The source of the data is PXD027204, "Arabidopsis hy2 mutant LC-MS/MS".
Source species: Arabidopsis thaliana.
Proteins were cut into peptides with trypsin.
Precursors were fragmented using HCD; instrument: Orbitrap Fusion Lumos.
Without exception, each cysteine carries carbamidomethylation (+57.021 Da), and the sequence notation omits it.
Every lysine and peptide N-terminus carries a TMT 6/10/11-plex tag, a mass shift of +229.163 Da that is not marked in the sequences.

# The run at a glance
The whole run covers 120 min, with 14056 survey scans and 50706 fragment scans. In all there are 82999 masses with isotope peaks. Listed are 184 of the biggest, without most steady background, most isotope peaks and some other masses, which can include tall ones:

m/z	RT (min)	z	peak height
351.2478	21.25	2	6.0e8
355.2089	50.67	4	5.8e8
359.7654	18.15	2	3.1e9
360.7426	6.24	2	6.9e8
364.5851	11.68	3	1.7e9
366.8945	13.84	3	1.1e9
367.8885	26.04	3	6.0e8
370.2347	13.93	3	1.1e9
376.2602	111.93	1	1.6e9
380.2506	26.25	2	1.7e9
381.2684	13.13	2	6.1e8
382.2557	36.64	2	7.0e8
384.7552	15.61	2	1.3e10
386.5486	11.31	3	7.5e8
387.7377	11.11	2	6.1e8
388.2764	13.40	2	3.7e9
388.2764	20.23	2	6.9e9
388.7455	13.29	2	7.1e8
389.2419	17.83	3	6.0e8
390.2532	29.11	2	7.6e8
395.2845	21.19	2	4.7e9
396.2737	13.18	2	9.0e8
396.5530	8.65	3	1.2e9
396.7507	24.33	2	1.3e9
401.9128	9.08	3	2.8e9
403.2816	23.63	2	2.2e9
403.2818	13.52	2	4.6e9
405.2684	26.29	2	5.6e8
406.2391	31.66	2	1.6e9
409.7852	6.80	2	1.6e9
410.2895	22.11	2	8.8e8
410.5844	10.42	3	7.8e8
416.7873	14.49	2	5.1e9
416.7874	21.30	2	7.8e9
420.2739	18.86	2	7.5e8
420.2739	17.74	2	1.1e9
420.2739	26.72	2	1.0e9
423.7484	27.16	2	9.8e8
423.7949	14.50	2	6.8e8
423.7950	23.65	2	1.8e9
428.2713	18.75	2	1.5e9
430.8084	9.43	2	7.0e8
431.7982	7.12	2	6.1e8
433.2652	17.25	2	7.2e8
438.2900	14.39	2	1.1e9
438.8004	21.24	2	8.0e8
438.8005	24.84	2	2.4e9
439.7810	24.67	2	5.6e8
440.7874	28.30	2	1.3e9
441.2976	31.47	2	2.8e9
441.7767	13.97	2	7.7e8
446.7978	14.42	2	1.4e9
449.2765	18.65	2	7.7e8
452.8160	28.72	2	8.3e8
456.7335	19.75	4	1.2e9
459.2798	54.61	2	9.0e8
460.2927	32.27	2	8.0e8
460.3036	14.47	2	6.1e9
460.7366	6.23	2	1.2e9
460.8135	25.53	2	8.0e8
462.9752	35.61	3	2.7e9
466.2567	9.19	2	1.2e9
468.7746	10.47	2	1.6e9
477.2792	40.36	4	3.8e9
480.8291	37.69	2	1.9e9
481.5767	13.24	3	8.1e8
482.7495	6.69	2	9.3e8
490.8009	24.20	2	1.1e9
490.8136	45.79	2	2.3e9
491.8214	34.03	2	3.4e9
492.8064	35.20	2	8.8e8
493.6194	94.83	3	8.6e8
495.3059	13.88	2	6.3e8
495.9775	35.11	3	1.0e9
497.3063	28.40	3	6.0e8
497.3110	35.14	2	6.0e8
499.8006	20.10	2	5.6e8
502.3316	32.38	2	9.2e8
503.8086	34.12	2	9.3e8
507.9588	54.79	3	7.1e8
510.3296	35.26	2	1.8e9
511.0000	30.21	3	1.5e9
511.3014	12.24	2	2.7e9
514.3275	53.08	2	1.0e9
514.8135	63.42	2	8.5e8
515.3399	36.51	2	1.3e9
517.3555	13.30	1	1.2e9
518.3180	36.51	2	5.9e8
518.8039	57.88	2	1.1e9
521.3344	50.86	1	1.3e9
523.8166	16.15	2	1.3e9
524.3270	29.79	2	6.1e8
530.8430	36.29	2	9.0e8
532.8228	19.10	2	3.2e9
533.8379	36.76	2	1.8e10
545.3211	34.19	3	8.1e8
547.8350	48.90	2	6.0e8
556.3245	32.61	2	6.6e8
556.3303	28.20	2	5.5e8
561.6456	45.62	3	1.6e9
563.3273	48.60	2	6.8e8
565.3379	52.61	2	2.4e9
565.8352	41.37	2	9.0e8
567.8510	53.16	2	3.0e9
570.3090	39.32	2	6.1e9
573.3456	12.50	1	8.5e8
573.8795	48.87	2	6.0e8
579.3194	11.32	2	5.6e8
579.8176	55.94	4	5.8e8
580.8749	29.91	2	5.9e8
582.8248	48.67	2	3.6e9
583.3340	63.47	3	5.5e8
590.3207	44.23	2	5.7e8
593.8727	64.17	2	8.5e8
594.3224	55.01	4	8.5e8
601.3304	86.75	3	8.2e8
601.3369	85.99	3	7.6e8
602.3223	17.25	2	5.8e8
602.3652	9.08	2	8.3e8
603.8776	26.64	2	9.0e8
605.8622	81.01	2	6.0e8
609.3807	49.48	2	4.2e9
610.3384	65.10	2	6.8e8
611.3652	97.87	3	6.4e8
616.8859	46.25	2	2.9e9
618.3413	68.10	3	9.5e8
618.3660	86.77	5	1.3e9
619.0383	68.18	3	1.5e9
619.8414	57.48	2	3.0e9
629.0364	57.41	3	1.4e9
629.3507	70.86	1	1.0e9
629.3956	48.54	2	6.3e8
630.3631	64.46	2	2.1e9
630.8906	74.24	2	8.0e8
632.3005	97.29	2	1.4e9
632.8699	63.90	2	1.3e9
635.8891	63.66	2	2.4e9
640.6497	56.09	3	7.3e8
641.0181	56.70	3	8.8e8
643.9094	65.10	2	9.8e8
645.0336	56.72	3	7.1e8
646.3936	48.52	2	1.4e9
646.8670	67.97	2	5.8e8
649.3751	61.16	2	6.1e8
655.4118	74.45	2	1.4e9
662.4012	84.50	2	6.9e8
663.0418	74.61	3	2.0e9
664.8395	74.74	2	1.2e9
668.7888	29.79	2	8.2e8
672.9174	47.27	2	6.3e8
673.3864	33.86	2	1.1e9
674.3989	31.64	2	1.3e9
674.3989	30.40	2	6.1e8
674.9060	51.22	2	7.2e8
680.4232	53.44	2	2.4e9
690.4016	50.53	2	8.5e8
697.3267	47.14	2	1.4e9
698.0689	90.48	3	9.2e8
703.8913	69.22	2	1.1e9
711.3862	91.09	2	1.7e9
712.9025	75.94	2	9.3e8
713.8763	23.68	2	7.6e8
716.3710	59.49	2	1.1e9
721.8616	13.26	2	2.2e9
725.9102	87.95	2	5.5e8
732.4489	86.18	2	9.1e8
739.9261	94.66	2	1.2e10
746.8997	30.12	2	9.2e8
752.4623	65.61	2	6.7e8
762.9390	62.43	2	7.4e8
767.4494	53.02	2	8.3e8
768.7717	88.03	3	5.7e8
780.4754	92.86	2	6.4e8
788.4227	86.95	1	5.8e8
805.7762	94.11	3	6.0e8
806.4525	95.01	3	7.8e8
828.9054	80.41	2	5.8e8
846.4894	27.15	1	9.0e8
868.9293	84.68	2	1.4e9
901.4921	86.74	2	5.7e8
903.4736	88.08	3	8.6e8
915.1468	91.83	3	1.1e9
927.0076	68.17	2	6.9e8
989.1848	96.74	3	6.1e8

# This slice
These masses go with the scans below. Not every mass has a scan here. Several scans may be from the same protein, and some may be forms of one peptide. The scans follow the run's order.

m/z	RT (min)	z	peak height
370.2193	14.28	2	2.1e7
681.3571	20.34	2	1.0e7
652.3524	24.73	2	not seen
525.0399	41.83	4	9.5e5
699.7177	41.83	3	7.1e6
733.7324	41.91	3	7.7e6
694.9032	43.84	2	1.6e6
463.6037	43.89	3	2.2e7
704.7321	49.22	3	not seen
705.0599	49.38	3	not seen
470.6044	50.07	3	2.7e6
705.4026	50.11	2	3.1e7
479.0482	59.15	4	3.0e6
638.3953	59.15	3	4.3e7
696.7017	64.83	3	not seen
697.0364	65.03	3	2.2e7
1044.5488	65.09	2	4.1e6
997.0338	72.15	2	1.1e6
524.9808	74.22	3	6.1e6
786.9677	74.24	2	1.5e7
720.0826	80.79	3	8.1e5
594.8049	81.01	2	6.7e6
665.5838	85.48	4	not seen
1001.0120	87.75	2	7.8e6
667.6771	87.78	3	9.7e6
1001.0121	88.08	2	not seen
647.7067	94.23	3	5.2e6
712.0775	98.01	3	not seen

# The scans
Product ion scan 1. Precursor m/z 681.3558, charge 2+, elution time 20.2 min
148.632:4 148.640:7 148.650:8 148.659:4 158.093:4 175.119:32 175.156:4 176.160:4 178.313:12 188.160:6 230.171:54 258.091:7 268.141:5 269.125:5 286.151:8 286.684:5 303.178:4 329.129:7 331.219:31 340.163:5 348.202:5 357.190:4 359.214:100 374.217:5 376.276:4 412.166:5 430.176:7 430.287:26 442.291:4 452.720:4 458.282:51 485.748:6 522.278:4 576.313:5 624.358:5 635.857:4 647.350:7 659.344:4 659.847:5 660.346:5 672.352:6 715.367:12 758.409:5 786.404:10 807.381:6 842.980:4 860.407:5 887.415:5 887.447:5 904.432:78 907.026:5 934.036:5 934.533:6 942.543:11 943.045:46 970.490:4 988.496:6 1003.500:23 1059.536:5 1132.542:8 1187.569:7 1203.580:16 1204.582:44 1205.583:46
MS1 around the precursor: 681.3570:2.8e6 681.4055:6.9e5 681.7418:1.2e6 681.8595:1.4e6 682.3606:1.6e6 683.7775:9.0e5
Sequence: EVPCATTAQR, probability 99%
Protein: Alanine--tRNA ligase, chloroplastic/mitochondrial (EMB86, Q9FFC7)
Interpreted peaks:
b1 359.214
y8 904.432
tag ion 230.171
b2 458.282
y1 175.119
a1 331.219
a2 430.287
y9 1003.500
b4 715.367
b5 786.404
y2-NH3 286.151
int PC 258.091
y6 647.350
int PCA 329.129
int PCAT 430.176
y7 807.381
b7 988.496
precursor-H2O(2+) 672.352
b6 887.447
b8 1059.536
y5 576.313
a5 758.409
y3 374.217
y1-NH3 158.093
y8(2+) 452.720
y3-NH3 357.190
y2 303.178
b7-H2O 970.490

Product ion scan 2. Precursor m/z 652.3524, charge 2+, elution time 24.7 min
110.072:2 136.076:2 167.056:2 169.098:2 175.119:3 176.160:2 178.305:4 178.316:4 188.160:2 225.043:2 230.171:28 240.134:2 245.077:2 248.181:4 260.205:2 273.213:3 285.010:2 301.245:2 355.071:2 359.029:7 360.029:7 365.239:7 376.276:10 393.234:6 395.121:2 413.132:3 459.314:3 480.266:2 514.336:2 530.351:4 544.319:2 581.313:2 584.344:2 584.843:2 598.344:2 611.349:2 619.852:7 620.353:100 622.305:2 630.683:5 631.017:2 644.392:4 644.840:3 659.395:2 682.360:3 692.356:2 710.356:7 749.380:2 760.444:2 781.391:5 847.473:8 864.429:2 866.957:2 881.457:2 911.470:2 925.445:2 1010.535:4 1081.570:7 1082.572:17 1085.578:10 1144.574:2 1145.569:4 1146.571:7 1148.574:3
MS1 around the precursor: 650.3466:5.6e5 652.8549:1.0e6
Sequence: YSTEAM[Oxidation]K, probability 85%
Protein: Mannosyl-oligosaccharide 1,2-alpha-mannosidase MNS3 (MNS3, Q93Y37)
Interpreted peaks:
precursor-CH4SO(2+) 620.353
tag ion 230.171
y1 376.276
y6-CH4SO 847.473
b4 710.356
a1 365.239
b1 393.234
b5 781.391
y3-CH4SO 530.351
a4 682.360
y2-CH4SO 459.314
imm Y 136.076
b2 480.266
b3 581.313
y6 911.470
y5-CH4SO 760.444
b6-CH4SO 864.429
y4-CH4SO 659.395

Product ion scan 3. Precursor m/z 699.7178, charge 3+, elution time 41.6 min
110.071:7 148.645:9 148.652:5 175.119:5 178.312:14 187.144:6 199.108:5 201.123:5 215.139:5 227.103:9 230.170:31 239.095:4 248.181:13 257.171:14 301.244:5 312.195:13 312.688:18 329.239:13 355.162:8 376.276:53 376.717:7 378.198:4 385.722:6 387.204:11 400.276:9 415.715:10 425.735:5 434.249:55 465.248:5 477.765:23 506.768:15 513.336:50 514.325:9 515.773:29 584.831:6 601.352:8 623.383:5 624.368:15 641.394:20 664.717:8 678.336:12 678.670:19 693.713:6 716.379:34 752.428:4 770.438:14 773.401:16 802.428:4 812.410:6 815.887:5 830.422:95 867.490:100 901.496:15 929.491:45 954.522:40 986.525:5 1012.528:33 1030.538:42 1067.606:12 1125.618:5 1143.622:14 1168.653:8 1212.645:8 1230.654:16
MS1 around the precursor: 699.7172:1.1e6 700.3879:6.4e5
Sequence: VANSDGGVTLSPEQHK, probability 99%
Protein: Probable plastid-lipid-associated protein 8, chloroplastic (PAP8, Q941D3)
Interpreted peaks:
y5 867.490
b7 830.422
y5(2+) 434.249
y1 376.276
y2 513.336
b8 929.491
b9 1030.538
y6 954.522
b5 716.379
b9-H2O 1012.528
tag ion 230.170
y6(2+) 477.765
y3 641.394
y3-NH3(2+) 312.688
b11 1230.654
b6 773.401
y3-NH3 624.368
a8 901.496
y4 770.438
b10 1143.622
y2(2+) 257.171
b1 329.239
y7 1067.606
b2 400.276
int PE 227.103
y8 1168.653
b4 601.352
b11-H2O 1212.645
int PEQ 355.162
imm H 110.071
y4-H2O(2+) 376.717
b7-H2O 812.410
precursor-H2O(3+) 693.713
y4(2+) 385.722
y8(2+) 584.831
int TL-CO 187.144
b10-H2O 1125.618
y5-NH3(2+) 425.735
int PE-CO 199.108
int VT 201.123
int TL 215.139
a1 301.244
y3-H2O 623.383
y4-H2O 752.428
a7 802.428

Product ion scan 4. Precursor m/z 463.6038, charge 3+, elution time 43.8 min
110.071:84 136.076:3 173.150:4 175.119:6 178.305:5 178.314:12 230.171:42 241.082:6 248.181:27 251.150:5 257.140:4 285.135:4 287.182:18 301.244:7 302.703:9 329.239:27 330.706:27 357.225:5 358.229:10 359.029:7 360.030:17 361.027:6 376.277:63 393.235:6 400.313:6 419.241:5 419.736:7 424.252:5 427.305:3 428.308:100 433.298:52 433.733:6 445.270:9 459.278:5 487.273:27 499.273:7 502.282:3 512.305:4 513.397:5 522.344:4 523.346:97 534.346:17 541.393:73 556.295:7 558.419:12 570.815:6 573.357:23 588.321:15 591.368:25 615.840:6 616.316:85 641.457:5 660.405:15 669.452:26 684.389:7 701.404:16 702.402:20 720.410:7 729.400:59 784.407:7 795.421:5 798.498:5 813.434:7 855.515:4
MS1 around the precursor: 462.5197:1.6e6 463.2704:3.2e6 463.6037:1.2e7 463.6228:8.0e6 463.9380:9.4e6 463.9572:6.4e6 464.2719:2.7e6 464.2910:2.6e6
Sequence: QEELHFK, probability 99%
Protein: Alanine--tRNA ligase, chloroplastic/mitochondrial (EMB86, Q9FFC7)
Interpreted peaks:
y2 523.346
b3 616.316
imm H 110.071
y1 376.277
b4 729.400
tag ion 230.171
y3(2+) 330.706
b2 487.273
a4 701.404
a3 588.321
y3 660.405
b1 358.229
b5(2+) 433.733
a2 459.278
int LH 251.150
int HF 285.135
int HF-CO 257.140
Looks chimeric with: VVLQEGTGK (3+), giving b2 428.308, y2 433.298, y3 534.346, b3 541.393, y4 591.368, b4 669.452, y5 720.410, b5 798.498, b6 855.515

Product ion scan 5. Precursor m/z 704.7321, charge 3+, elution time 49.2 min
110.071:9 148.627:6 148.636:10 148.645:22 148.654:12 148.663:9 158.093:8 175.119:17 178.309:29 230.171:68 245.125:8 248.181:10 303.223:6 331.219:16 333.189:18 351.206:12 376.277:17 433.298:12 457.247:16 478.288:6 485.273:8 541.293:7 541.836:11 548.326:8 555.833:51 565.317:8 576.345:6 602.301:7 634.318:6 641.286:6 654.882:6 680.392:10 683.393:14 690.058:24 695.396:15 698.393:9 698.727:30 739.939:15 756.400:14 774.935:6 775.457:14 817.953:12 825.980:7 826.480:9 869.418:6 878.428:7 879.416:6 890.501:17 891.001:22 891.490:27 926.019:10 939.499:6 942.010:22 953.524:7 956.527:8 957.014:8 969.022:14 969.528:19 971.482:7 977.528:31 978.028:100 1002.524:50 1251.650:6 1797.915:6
Sequence: TFSSTKPTGLATEASR, probability 99%
Protein: Homeobox-leucine zipper protein ANTHOCYANINLESS 2 (ANL2, Q0WV12)
Interpreted peaks:
tag ion 230.171
b6(2+) 555.833
y10 1002.524
precursor-H2O(3+) 698.727
y15(2+) 891.490
b13(2+) M+1 891.001
b15(2+) 969.528
y3 333.189
y1 175.119
b13(2+) 890.501
b1 331.219
b10(2+) 739.939
b9(2+) 683.393
b11(2+) 775.457
y14(2+) 817.953
b14(2+) 926.019
y11(2+) 680.392
b12(2+) M+1 826.480
y1-NH3 158.093
b3 565.317
y2-NH3 245.125
b12(2+) 825.980
b8(2+) 654.882
y6 634.318
b2 478.288
a1 303.223

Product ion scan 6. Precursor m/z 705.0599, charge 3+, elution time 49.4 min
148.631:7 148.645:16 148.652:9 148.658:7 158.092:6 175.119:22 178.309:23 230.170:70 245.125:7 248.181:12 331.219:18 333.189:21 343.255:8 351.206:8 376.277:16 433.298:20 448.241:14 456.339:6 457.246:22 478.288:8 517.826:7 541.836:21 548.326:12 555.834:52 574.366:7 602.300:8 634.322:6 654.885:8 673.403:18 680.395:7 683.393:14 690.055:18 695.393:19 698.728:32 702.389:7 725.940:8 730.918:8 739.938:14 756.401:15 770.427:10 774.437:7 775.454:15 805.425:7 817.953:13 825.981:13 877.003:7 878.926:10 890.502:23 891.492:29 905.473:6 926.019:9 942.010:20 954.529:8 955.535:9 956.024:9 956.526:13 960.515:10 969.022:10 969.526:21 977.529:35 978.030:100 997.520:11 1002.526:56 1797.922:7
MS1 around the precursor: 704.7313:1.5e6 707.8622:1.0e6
Sequence: TFSSTKPTGLATEASR selected as M+1, probability 90%
Protein: Homeobox-leucine zipper protein ANTHOCYANINLESS 2 (ANL2, Q0WV12)
Interpreted peaks:
tag ion 230.170
y10 1002.526
b6(2+) 555.834
precursor-H2O(3+) 698.728
y15(2+) 891.492
b13(2+) 890.502
y1 175.119
y3 333.189
b15(2+) 969.526
b1 331.219
b11(2+) 775.454
b9(2+) 683.393
b10(2+) 739.938
b12(2+) 825.981
y14(2+) 817.953
b14(2+) 926.019
b8(2+) 654.885
b2 478.288
y12(2+) 730.918
y13(2+) 774.437
y2-NH3 245.125
y11(2+) 680.395
y9 905.473
y1-NH3 158.092
y6 634.322

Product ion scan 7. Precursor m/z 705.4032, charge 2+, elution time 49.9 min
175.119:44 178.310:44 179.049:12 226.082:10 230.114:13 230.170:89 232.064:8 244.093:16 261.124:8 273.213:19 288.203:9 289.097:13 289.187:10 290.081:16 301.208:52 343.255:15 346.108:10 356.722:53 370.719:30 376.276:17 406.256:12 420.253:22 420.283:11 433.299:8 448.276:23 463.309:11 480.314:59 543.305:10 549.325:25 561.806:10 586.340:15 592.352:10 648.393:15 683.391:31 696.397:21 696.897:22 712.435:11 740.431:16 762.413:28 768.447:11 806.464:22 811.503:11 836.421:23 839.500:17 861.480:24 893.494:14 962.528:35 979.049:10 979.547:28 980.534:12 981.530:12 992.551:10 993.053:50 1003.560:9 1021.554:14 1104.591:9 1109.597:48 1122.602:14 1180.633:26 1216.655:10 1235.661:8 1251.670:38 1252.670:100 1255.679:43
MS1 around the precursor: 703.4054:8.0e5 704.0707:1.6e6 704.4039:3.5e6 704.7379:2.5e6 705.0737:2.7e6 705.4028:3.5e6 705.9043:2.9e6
Sequence: AFTVGTSQTIR, probability 99%
Protein: Alanine--tRNA ligase, chloroplastic/mitochondrial (EMB86, Q9FFC7)
Interpreted peaks:
tag ion 230.170
b1 301.208
y10 1109.597
y1 175.119
y9 962.528
y7 762.413
b3 549.325
y8 861.480
b2 448.276
precursor-H2O(2+) M+1 696.897
b6 806.464
precursor-H2O(2+) 696.397
a1 273.213
b4 648.393
b8 1021.554
b7 893.494
b9 1122.602
a2 420.283
y2 288.203
b9-H2O 1104.591

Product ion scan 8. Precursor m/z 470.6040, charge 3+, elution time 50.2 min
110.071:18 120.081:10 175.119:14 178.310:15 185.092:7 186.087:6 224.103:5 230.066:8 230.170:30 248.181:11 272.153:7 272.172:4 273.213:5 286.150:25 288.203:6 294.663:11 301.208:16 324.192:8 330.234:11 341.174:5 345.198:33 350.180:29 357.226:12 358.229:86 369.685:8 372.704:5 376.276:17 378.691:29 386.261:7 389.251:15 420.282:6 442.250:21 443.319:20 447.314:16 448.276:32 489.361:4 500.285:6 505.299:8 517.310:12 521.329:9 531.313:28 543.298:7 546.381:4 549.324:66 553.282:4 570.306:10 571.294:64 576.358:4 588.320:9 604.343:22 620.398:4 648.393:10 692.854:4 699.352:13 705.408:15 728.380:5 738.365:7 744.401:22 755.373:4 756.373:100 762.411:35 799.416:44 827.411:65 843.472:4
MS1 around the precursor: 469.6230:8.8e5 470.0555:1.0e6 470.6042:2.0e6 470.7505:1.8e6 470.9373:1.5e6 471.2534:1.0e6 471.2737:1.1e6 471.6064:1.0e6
The same neutral mass as scan 7, at another charge and at about the same time. Recurring here: scan 7's b1, b2, b3, b4, y1, y2 and y7.
Sequence: AFTVGTSQTIR, probability 99%
Protein: Alanine--tRNA ligase, chloroplastic/mitochondrial (EMB86, Q9FFC7)
Interpreted peaks:
b3 549.324
y7 762.411
b2 448.276
tag ion 230.170
b3-H2O 531.313
y5 604.343
y7-H2O 744.401
b1 301.208
b5 705.408
y3 389.251
y1 175.119
y4 517.310
imm F 120.081
b4 648.393
a3 521.329
a2 420.282
y2 288.203
y4-NH3 500.285
y7-H2O(2+) 372.704
a1 273.213
a4 620.398
y8-H2O 843.472

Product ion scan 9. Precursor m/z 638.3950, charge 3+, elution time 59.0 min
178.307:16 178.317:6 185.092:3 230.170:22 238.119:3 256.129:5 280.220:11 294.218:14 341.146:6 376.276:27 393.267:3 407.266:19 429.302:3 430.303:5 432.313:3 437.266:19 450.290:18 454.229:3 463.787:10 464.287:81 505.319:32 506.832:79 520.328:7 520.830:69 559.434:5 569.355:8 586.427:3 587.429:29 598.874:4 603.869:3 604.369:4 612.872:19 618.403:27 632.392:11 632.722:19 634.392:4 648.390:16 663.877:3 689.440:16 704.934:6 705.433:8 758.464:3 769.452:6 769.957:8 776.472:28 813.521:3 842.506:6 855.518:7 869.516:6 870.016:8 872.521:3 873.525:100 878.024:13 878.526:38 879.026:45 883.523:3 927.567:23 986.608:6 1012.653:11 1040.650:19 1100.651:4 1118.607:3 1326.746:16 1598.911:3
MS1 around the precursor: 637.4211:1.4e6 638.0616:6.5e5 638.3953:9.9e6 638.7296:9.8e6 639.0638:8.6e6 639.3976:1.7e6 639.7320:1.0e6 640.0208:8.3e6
Sequence: KPENLPSALEK, probability 99%
Protein: Alanine--tRNA ligase, chloroplastic/mitochondrial (EMB86, Q9FFC7)
Interpreted peaks:
y6 873.525
b4(2+) 464.287
b5(2+) 520.830
y2 505.319
b1 587.429
y5 776.472
y3 618.403
y1 376.276
b4 927.567
tag ion 230.170
y6(2+) 437.266
b3(2+) 407.266
b7(2+) 612.872
precursor-NH3(3+) 632.722
b5 1040.650
y4 689.440
b8(2+) 648.390
y10 1326.746
b1(2+) 294.218
a5 1012.653
precursor-H2O(3+) 632.392
b6(2+) 569.355
b9(2+) M+1 705.433
b10(2+) M+1 769.957
y6-H2O 855.518
b10(2+) 769.452
int PEN 341.146
b9(2+) 704.934
y7 986.608
int PSA 256.129
a1 559.434
y8 1100.651
int PENL 454.229
y10(2+) 663.877
b3 813.521
int PS 185.092
b7-H2O(2+) 603.869
y5-H2O 758.464
int PSA-H2O 238.119

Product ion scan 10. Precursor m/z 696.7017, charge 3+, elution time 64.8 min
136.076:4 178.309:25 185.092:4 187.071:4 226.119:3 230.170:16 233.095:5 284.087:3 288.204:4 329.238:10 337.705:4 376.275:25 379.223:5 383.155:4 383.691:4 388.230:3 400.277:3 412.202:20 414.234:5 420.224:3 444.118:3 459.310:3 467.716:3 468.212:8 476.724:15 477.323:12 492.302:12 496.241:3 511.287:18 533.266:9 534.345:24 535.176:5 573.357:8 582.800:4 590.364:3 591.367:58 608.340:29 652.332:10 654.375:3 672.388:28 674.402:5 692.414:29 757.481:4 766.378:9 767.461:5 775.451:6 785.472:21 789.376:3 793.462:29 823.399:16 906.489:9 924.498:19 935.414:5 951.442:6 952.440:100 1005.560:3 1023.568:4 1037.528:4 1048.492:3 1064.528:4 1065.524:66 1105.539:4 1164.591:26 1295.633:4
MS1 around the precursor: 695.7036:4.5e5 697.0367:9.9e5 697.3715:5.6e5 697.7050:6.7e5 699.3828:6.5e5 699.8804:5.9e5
Sequence: VYCNGELVMTTGGTK, probability 99%
Protein: Large ribosomal subunit protein bL31c (RPL31, Q9FWS4)
Interpreted peaks:
b6 952.440
b7 1065.524
y4 591.367
y6 793.462
y5 692.414
b8 1164.591
y1 376.275
y3 534.345
y7 924.498
b5 823.399
tag ion 230.170
y2 477.323
b2 492.302
b3 652.332
b1 329.238
b4 766.378
y7-H2O 906.489
y4-H2O 573.357
y6-H2O 775.451
int MT 233.095
b6-NH3 935.414
y5-H2O 674.402
b9 1295.633
a7 1037.528
int GE 187.071
y5-H2O(2+) 337.705
y8 1023.568
imm Y 136.076
y2-H2O 459.310
y8-H2O 1005.560
y6-H2O(2+) 388.230
b7-NH3 1048.492

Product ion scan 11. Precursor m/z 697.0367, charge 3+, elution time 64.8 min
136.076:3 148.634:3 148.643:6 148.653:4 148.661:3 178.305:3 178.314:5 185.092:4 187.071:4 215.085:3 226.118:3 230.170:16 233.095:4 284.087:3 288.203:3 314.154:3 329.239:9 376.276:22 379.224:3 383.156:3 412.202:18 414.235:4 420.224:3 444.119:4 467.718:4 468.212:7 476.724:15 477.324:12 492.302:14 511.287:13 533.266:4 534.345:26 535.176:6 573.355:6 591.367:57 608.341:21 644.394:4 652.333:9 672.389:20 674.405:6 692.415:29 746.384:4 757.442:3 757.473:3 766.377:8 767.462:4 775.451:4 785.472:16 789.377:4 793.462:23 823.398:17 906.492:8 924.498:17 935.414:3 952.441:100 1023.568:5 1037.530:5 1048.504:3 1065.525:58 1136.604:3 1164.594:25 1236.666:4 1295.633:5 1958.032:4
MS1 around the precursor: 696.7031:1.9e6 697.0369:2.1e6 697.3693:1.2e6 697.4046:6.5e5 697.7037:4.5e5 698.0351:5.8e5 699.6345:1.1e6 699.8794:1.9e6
Sequence: VYCNGELVMTTGGTK selected as M+1, probability 99%
Protein: Large ribosomal subunit protein bL31c (RPL31, Q9FWS4)
Interpreted peaks:
b6 952.441
b7 1065.525
y4 591.367
y5 692.415
y3 534.345
b8 1164.594
y6 793.462
y1 376.276
b5 823.398
y7 924.498
tag ion 230.170
b2 492.302
y2 477.324
b3 652.333
b1 329.239
b4 766.377
y7-H2O 906.492
y4-H2O 573.355
y5-H2O 674.405
y8 1023.568
a7 1037.530
b9 1295.633
y6-H2O 775.451
int GE 187.071
int MT 233.095
imm Y 136.076
int MT-H2O 215.085
b7-NH3 1048.504
b6-NH3 935.414
a8 1136.604

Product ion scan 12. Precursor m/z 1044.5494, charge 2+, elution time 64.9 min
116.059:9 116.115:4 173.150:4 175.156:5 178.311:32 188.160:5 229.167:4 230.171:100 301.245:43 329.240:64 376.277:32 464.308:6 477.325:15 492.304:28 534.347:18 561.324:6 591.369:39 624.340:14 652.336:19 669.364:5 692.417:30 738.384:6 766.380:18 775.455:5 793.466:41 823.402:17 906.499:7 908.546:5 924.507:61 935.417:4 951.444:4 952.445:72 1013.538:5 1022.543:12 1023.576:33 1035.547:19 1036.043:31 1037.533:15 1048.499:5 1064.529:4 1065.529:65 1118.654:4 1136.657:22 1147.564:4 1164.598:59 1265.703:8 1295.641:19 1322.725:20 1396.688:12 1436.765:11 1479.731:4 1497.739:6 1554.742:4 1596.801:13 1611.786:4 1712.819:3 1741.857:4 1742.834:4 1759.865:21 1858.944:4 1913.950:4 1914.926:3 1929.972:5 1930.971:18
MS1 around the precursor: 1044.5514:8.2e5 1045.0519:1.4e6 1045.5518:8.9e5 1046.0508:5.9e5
The same neutral mass as scan 10, in a different charge state and at about the same time. The peaks in common include that scan's y1, y2, y3, y4, y5, y6, y7 and y8.
Sequence: VYCNGELVMTTGGTK, probability 99%
Protein: Large ribosomal subunit protein bL31c (RPL31, Q9FWS4)
Interpreted peaks:
tag ion 230.171
b6 952.445
b7 1065.529
b1 329.240
y7 924.507
b8 1164.598
a1 301.245
y6 793.466
y4 591.369
y8 1023.576
y1 376.277
precursor-NH3(2+) 1036.043
y5 692.417
b2 492.304
y9 1136.657
y14 1759.865
y11 1322.725
b9 1295.641
b3 652.336
precursor-H2O(2+) 1035.547
y3 534.347
b4 766.380
b5 823.402
a7 1037.533
y2 477.325
a3 624.340
y13 1596.801
b10 1396.688
y12 1436.765
y10 1265.703
y7-H2O 906.499
b11 1497.739
a2 464.308
a4 738.384
y6-H2O 775.455
b7-NH3 1048.499
b11-H2O 1479.731
b13 1611.786
b8-NH3 1147.564
y14-NH3 1742.834
y14-H2O 1741.857
b6-NH3 935.417
y9-H2O 1118.654
b14 1712.819

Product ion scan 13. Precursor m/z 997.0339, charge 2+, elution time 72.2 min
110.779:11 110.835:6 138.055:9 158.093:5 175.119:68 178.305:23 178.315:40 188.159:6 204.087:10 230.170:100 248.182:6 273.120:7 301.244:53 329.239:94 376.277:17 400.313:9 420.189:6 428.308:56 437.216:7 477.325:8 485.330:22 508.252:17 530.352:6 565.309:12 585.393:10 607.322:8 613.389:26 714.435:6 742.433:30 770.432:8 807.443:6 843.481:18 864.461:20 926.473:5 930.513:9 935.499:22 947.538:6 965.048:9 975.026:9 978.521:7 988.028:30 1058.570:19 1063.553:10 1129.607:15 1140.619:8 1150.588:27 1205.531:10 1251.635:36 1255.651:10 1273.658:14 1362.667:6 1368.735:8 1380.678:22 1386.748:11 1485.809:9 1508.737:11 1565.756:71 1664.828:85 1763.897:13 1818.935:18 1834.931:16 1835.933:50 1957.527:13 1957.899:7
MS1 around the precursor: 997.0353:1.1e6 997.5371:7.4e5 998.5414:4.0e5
Sequence: VVGQETSQAGSLVAFDR, probability 99%
Protein: Alanine--tRNA ligase, chloroplastic/mitochondrial (EMB86, Q9FFC7)
Interpreted peaks:
tag ion 230.170
b1 329.239
y16 1664.828
y15 1565.756
y1 175.119
b2 428.308
a1 301.244
y12 1251.635
precursor-H2O(2+) 988.028
b5 742.433
y11 1150.588
b4 613.389
y9 935.499
b3 485.330
y13 1380.678
y8 864.461
b8 1058.570
b6 843.481
b16 1818.935
y4 508.252
b9 1129.607
b11 1273.658
b12 1386.748
y14 1508.737
b11-H2O 1255.651
y10 1063.553
a4 585.393
b7 930.513
b13 1485.809
a2 400.313
b12-H2O 1368.735
y5 607.322
y2-NH3 273.120
y3 437.216
a5 714.435
y3-NH3 420.189
y7 807.443
y13-H2O 1362.667
y1-NH3 158.093

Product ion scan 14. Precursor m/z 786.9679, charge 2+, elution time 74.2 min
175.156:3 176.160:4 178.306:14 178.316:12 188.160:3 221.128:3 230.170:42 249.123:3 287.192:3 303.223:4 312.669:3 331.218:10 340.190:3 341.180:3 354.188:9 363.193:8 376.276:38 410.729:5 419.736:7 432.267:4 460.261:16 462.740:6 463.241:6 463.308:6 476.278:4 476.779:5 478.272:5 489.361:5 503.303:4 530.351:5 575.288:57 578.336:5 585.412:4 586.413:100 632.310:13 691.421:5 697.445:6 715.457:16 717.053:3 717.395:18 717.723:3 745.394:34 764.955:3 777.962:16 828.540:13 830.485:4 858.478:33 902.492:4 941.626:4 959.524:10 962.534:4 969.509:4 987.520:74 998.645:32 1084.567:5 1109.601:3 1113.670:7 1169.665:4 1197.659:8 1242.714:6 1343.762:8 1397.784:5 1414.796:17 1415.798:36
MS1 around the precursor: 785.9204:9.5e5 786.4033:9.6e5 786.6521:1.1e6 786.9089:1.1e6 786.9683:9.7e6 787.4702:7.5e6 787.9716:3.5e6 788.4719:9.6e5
Sequence: TEDGLLEPLK, probability 99%
Protein: Alanine--tRNA ligase, chloroplastic/mitochondrial (EMB86, Q9FFC7)
Interpreted peaks:
y3 586.413
b7 987.520
b3 575.288
tag ion 230.170
y1 376.276
b5 745.394
b6 858.478
y7 998.645
a5 717.395
precursor-H2O(2+) 777.962
y4 715.457
b2 460.261
y5 828.540
b4 632.310
b1 331.218
a7 959.524
b9 1197.659
y8 1113.670
y4-H2O 697.445
y9 1242.714
b8 1084.567
y2 489.361
y6 941.626
b7-H2O 969.509
a6 830.485
a1 303.223
a9 1169.665
a2 432.267
int LEP 340.190

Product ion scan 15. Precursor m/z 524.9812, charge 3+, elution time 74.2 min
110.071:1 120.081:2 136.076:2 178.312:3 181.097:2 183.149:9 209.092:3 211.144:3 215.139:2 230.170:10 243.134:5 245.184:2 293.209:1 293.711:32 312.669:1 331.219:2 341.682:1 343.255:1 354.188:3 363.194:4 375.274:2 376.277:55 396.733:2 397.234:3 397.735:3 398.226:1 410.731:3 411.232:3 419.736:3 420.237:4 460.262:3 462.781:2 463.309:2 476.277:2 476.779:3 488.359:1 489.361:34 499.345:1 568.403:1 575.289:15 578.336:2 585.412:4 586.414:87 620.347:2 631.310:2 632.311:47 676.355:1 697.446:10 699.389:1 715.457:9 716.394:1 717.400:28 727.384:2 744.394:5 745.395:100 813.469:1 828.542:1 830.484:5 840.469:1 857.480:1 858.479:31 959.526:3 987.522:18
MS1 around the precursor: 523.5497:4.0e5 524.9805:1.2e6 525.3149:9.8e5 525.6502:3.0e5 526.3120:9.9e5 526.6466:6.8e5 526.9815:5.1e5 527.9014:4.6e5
The same neutral mass as scan 14, at another charge and at about the same time. Recurring here: that scan's b5, b6, b7, y1, y2, y3, y4 and y5.
Sequence: TEDGLLEPLK, probability 99%
Protein: Alanine--tRNA ligase, chloroplastic/mitochondrial (EMB86, Q9FFC7)
Interpreted peaks:
b5 745.395
y3 586.414
y1 376.277
b4 632.311
y2 489.361
y3(2+) 293.711
b6 858.479
a5 717.400
b7 987.522
b3 575.289
y4-H2O 697.446
tag ion 230.170
y4 715.457
int PL-CO 183.149
a6 830.484
int LE 243.134
b2 460.262
a7 959.526
int PL 211.144
b1 331.219
int LE-CO 215.139
b5-H2O 727.384
y2(2+) 245.184
y5 828.542
y3-H2O 568.403
b6-H2O 840.469

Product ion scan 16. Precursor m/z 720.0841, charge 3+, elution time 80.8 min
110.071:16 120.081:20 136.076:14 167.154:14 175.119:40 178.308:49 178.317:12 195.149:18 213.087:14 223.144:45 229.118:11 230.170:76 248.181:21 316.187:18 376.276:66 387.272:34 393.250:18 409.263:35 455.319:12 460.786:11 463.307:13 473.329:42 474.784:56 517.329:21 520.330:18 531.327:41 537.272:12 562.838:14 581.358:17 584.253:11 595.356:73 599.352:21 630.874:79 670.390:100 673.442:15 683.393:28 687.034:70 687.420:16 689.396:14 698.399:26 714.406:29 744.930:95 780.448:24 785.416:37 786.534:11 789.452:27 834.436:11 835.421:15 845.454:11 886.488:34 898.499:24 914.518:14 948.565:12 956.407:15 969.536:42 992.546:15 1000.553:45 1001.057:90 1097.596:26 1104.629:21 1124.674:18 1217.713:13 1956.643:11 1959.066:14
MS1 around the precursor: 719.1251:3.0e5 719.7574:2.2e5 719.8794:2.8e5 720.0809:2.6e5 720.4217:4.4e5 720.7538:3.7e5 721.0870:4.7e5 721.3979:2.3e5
Sequence: TKEMIQAIDAPDIVR, probability 99%
Protein: Probable plastid-lipid-associated protein 8, chloroplastic (PAP8, Q941D3)
Interpreted peaks:
y6 670.390
b9(2+) 744.930
b7(2+) 630.874
tag ion 230.170
b6(2+) 595.356
b4(2+) 474.784
y9 969.536
b5(2+) 531.327
y1 175.119
y7 785.416
b3(2+) 409.263
y3 387.272
b12(2+) 886.488
precursor-NH3(3+) 714.406
y10 1097.596
b10(2+) 780.448
y8 898.499
y5 599.352
b8(2+) 687.420
int PD 213.087
y14(2+) 914.518
b4 948.565
int ID 229.118

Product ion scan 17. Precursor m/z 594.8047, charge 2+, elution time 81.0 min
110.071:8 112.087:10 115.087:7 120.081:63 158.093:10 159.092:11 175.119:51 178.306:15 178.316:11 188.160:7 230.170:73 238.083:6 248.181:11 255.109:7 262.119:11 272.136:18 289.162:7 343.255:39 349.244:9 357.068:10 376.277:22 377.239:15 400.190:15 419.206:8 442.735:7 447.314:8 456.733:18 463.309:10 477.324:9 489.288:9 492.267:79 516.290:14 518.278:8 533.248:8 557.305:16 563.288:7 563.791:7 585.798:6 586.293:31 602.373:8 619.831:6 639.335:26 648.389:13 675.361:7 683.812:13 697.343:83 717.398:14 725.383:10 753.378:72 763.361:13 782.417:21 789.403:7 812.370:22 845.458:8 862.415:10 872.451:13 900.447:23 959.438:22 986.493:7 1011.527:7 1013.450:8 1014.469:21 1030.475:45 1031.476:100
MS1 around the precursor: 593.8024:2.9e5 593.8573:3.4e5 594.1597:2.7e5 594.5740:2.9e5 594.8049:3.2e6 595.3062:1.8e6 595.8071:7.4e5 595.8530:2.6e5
Sequence: FDFNFNR, probability 99%
Protein: Alanine--tRNA ligase, chloroplastic/mitochondrial (EMB86, Q9FFC7)
Interpreted peaks:
y5 697.343
b2 492.267
tag ion 230.170
b4 753.378
imm F 120.081
y1 175.119
precursor-NH3(2+) 586.293
b3 639.335
b5 900.447
y6 812.370
y2-NH3 272.136
b1 377.239
a5 872.451
int FN 262.119
a4 725.383
imm R-NH3 112.087
y1-NH3 158.093
a1 349.244
y4-NH3 533.248
y3-NH3 419.206
y2 289.162
precursor-H2O(2+) 585.798

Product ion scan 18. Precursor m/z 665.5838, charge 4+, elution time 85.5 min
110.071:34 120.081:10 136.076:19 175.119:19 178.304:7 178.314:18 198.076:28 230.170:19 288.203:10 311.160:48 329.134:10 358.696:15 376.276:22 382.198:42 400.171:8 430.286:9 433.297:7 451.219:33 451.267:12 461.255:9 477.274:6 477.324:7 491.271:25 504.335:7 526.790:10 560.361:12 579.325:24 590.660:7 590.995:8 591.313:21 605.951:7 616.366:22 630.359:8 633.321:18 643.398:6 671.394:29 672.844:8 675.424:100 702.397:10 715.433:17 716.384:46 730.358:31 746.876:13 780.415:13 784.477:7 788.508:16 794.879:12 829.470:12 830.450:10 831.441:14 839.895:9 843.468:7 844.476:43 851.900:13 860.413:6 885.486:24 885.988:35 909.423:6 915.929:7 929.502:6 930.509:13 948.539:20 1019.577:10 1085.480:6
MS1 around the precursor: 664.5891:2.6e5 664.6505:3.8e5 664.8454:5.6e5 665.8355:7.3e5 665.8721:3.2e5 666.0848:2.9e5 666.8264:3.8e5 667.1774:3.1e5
Sequence: VTWVEHAEYDENQIHQLYR, probability 99%
Protein: Homeobox-leucine zipper protein ANTHOCYANINLESS 2 (ANL2, Q0WV12)
Interpreted peaks:
y5 716.384
b5 844.476
imm H 110.071
b10(2+) 730.358
b6(2+) 491.271
y4 579.325
b3 616.366
b8(2+) 591.313
imm Y 136.076
y1 175.119
tag ion 230.170
b4 715.433
y5(2+) 358.696
b12(2+) 851.900
y3 451.267
y6 829.470
b11(2+) 794.879
b7(2+) 526.790
y13(2+) 839.895
b2 430.286
b9(2+) 672.844
b13(2+) 915.929
y14(3+) 605.951

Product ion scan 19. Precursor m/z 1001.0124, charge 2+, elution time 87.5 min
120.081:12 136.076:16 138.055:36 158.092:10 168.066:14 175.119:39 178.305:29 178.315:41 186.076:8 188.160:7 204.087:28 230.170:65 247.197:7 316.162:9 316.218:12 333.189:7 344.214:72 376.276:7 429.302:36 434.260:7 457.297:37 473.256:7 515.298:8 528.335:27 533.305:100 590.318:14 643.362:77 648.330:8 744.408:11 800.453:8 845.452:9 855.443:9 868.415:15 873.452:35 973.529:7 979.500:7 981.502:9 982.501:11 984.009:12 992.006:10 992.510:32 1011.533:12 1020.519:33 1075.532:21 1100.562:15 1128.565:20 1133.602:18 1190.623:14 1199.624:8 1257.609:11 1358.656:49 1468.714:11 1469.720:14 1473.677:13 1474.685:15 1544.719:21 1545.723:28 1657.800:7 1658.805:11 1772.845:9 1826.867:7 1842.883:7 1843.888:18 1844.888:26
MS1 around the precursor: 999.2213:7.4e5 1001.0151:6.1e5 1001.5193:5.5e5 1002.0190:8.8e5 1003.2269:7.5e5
Sequence: NIADTEFLGYDSLSAR, probability 99%
Protein: Alanine--tRNA ligase, chloroplastic/mitochondrial (EMB86, Q9FFC7)
Interpreted peaks:
y5 533.305
b4 643.362
b1 344.214
tag ion 230.170
y12 1358.656
y1 175.119
b2 457.297
a2 429.302
b6 873.452
b7 1020.519
y14 M+1 1545.723
b3 528.335
y14 1544.719
y10 1128.565
b8 1133.602
imm Y 136.076
y8 868.415
y13 M+1 1474.685
b9 1190.623
b11 M+1 1469.720
y13 1473.677
a1 316.218
imm F 120.081
b5 744.408
y15 M+1 1658.805
y11 1257.609
y9 M+1 982.501
b11 1468.714
precursor-H2O(2+) 992.006
y1-NH3 158.092
y9 981.502
y3-NH3 316.162
b6-H2O 855.443
a6 845.452
y6 648.330
y5-H2O 515.298
y15 1657.800
y3 333.189

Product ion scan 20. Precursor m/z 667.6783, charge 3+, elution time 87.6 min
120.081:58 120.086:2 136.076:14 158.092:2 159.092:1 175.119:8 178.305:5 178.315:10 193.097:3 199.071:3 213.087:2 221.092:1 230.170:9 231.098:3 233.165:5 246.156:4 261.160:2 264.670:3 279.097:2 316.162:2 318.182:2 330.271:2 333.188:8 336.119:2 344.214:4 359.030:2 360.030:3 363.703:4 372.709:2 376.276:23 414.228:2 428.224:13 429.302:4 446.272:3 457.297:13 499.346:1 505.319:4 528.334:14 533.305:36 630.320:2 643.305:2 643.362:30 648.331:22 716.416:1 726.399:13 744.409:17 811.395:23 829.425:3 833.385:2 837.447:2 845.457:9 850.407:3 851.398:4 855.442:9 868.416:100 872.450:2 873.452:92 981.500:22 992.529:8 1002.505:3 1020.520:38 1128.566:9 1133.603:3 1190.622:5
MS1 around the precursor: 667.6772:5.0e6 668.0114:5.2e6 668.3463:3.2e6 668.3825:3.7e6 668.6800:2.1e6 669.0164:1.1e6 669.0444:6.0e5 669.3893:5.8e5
Same neutral mass as scan 19, in a different charge state and at about the same time. The peaks in common include that scan's b9, y1, y3, y5, y6, y8, y9 and y10.
Sequence: NIADTEFLGYDSLSAR, probability 99%
Protein: Alanine--tRNA ligase, chloroplastic/mitochondrial (EMB86, Q9FFC7)
Interpreted peaks:
y8 868.416
b6 873.452
imm F 120.081
b7 1020.520
y5 533.305
b4 643.362
y7 811.395
y6 648.331
y9 981.500
b5 744.409
b3 528.334
imm Y 136.076
b5-H2O 726.399
b2 457.297
tag ion 230.170
y10 1128.566
a6 845.457
b6-H2O 855.442
y1 175.119
a7 992.529
y3 333.188
int FL-CO 233.165
b9 1190.622
b1 344.214
a2 429.302
y2 246.156
y8-H2O 850.407
y4 446.272
int GY-CO 193.097
b8 1133.603
b7-H2O 1002.505
int TE 231.098
int TE-H2O 213.087
y1-NH3 158.092
int GYD 336.119
int YD 279.097
y3-NH3 316.162
int FL 261.160
y6-H2O 630.320
int FLG 318.182
a5 716.416
int GY 221.092

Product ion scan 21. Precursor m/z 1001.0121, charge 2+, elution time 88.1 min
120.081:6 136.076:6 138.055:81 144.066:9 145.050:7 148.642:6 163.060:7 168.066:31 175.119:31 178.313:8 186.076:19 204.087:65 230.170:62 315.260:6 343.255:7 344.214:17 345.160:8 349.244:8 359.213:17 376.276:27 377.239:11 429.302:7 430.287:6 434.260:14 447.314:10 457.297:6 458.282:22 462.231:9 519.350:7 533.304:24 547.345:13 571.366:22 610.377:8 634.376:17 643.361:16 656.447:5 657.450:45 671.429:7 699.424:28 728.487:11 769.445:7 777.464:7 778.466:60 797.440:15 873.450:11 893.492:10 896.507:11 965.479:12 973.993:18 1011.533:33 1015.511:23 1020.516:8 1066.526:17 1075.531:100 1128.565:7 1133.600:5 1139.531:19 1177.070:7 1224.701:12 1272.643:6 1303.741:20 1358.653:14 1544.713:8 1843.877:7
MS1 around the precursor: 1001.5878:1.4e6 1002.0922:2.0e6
Same precursor as scan 19. Shared peaks include that scan's b6, b7, b8, y1, y5, y10, y12 and y14.
Sequence: NIADTEFLGYDSLSAR, probability 90%
Protein: Alanine--tRNA ligase, chloroplastic/mitochondrial (EMB86, Q9FFC7)
Interpreted peaks:
tag ion 230.170
y1 175.119
y5 533.304
b1 344.214
b4 643.361
y12 1358.653
b6 873.450
y14 1544.713
b7 1020.516
a2 429.302
y10 1128.565
b2 457.297
imm Y 136.076
imm F 120.081
b8 1133.600
Looks chimeric with: EVIQPTIVDPASFK (2+), giving y1 376.276, b2 458.282, b3 571.366, y3 610.377, b4 699.424, y5 778.466, y6 893.492, b9 1224.701, y10 1303.741

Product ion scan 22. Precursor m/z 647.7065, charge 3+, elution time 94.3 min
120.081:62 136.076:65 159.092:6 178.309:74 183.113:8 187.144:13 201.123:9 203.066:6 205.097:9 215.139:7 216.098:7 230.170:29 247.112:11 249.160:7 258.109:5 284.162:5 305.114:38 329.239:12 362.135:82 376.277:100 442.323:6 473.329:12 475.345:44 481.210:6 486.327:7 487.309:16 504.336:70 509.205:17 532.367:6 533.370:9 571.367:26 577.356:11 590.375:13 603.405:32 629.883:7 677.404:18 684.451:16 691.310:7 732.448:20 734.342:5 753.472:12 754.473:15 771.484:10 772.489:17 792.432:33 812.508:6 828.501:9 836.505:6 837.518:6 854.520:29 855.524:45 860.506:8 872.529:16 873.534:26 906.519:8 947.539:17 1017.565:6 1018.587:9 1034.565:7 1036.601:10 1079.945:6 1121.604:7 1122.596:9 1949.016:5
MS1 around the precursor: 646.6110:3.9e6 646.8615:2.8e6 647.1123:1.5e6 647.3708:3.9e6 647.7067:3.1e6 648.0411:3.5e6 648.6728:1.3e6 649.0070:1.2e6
Sequence: VIELSTYIDSDVK selected as M+1, probability 99%
Protein: Alanine--tRNA ligase, chloroplastic/mitochondrial (EMB86, Q9FFC7)
Interpreted peaks:
y1 376.277
imm Y 136.076
b6-H2O M+1 855.524
y2 475.345
y5 792.432
b6-H2O 854.520
tag ion 230.170
b6 M+1 873.534
b3 571.367
y4 677.404
b5 M+1 772.489
b4 684.451
b6 872.529
b5-H2O M+1 754.473
y3 590.375
b5-H2O 753.472
b1 329.239
b5 771.484
b2 442.323

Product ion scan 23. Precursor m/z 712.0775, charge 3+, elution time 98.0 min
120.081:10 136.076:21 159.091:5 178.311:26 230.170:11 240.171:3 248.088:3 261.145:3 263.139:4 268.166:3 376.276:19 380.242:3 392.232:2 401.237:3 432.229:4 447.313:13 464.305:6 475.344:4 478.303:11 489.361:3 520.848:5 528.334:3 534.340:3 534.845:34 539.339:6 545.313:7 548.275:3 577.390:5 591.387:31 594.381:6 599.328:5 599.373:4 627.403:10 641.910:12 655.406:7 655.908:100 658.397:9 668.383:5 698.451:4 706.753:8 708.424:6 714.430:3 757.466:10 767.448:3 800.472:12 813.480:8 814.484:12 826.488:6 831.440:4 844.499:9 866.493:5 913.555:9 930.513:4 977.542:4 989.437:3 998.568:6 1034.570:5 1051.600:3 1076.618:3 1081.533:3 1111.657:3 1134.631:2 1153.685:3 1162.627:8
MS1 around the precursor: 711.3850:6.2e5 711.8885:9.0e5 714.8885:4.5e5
Sequence: unassigned

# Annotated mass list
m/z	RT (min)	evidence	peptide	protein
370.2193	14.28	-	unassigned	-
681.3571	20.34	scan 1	EVPCATTAQR	EMB86
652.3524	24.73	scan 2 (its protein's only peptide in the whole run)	YSTEAM[Oxidation]K	MNS3 (rests on one peptide)
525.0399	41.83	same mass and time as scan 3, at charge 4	VANSDGGVTLSPEQHK	PAP8
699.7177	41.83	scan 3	VANSDGGVTLSPEQHK	PAP8
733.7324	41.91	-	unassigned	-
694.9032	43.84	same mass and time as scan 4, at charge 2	QEELHFK	EMB86
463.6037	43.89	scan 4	QEELHFK	EMB86
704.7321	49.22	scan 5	TFSSTKPTGLATEASR	ANL2
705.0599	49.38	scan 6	TFSSTKPTGLATEASR selected as M+1	ANL2
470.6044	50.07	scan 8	AFTVGTSQTIR	EMB86
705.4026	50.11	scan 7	AFTVGTSQTIR	EMB86
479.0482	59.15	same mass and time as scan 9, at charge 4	KPENLPSALEK	EMB86
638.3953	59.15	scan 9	KPENLPSALEK	EMB86
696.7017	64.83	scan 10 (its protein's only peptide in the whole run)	VYCNGELVMTTGGTK	RPL31 (rests on one peptide)
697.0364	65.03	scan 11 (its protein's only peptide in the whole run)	VYCNGELVMTTGGTK selected as M+1	RPL31 (rests on one peptide)
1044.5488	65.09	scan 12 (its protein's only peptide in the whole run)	VYCNGELVMTTGGTK	RPL31 (rests on one peptide)
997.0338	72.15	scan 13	VVGQETSQAGSLVAFDR	EMB86
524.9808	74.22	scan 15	TEDGLLEPLK	EMB86
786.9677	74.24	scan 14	TEDGLLEPLK	EMB86
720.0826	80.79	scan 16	TKEMIQAIDAPDIVR	PAP8
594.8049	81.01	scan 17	FDFNFNR	EMB86
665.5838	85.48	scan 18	VTWVEHAEYDENQIHQLYR	ANL2
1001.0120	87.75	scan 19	NIADTEFLGYDSLSAR	EMB86
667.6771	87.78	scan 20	NIADTEFLGYDSLSAR	EMB86
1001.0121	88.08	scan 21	NIADTEFLGYDSLSAR	EMB86
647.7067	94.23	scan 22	VIELSTYIDSDVK selected as M+1	EMB86
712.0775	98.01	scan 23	unassigned	-

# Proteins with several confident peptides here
- Scans 1, 4, 7, 8, 9, 13, 14, 15, 17, 19, 20, 21 and 22: 9 peptides of Alanine--tRNA ligase, chloroplastic/mitochondrial (EMB86, Q9FFC7). These scans cover residues 132-141, 282-291, 411-423, 435-441, 537-552, 668-684, 687-693, 857-867 and 954-964 of its 978 residues.
- Scans 3 and 16: 2 peptides of Probable plastid-lipid-associated protein 8, chloroplastic (PAP8, Q941D3). These scans cover residues 76-91 and 144-158 of its 239 residues.
- Scans 5, 6 and 18: 2 peptides of Homeobox-leucine zipper protein ANTHOCYANINLESS 2 (ANL2, Q0WV12). These scans cover residues 363-378 and 501-519 of its 802 residues.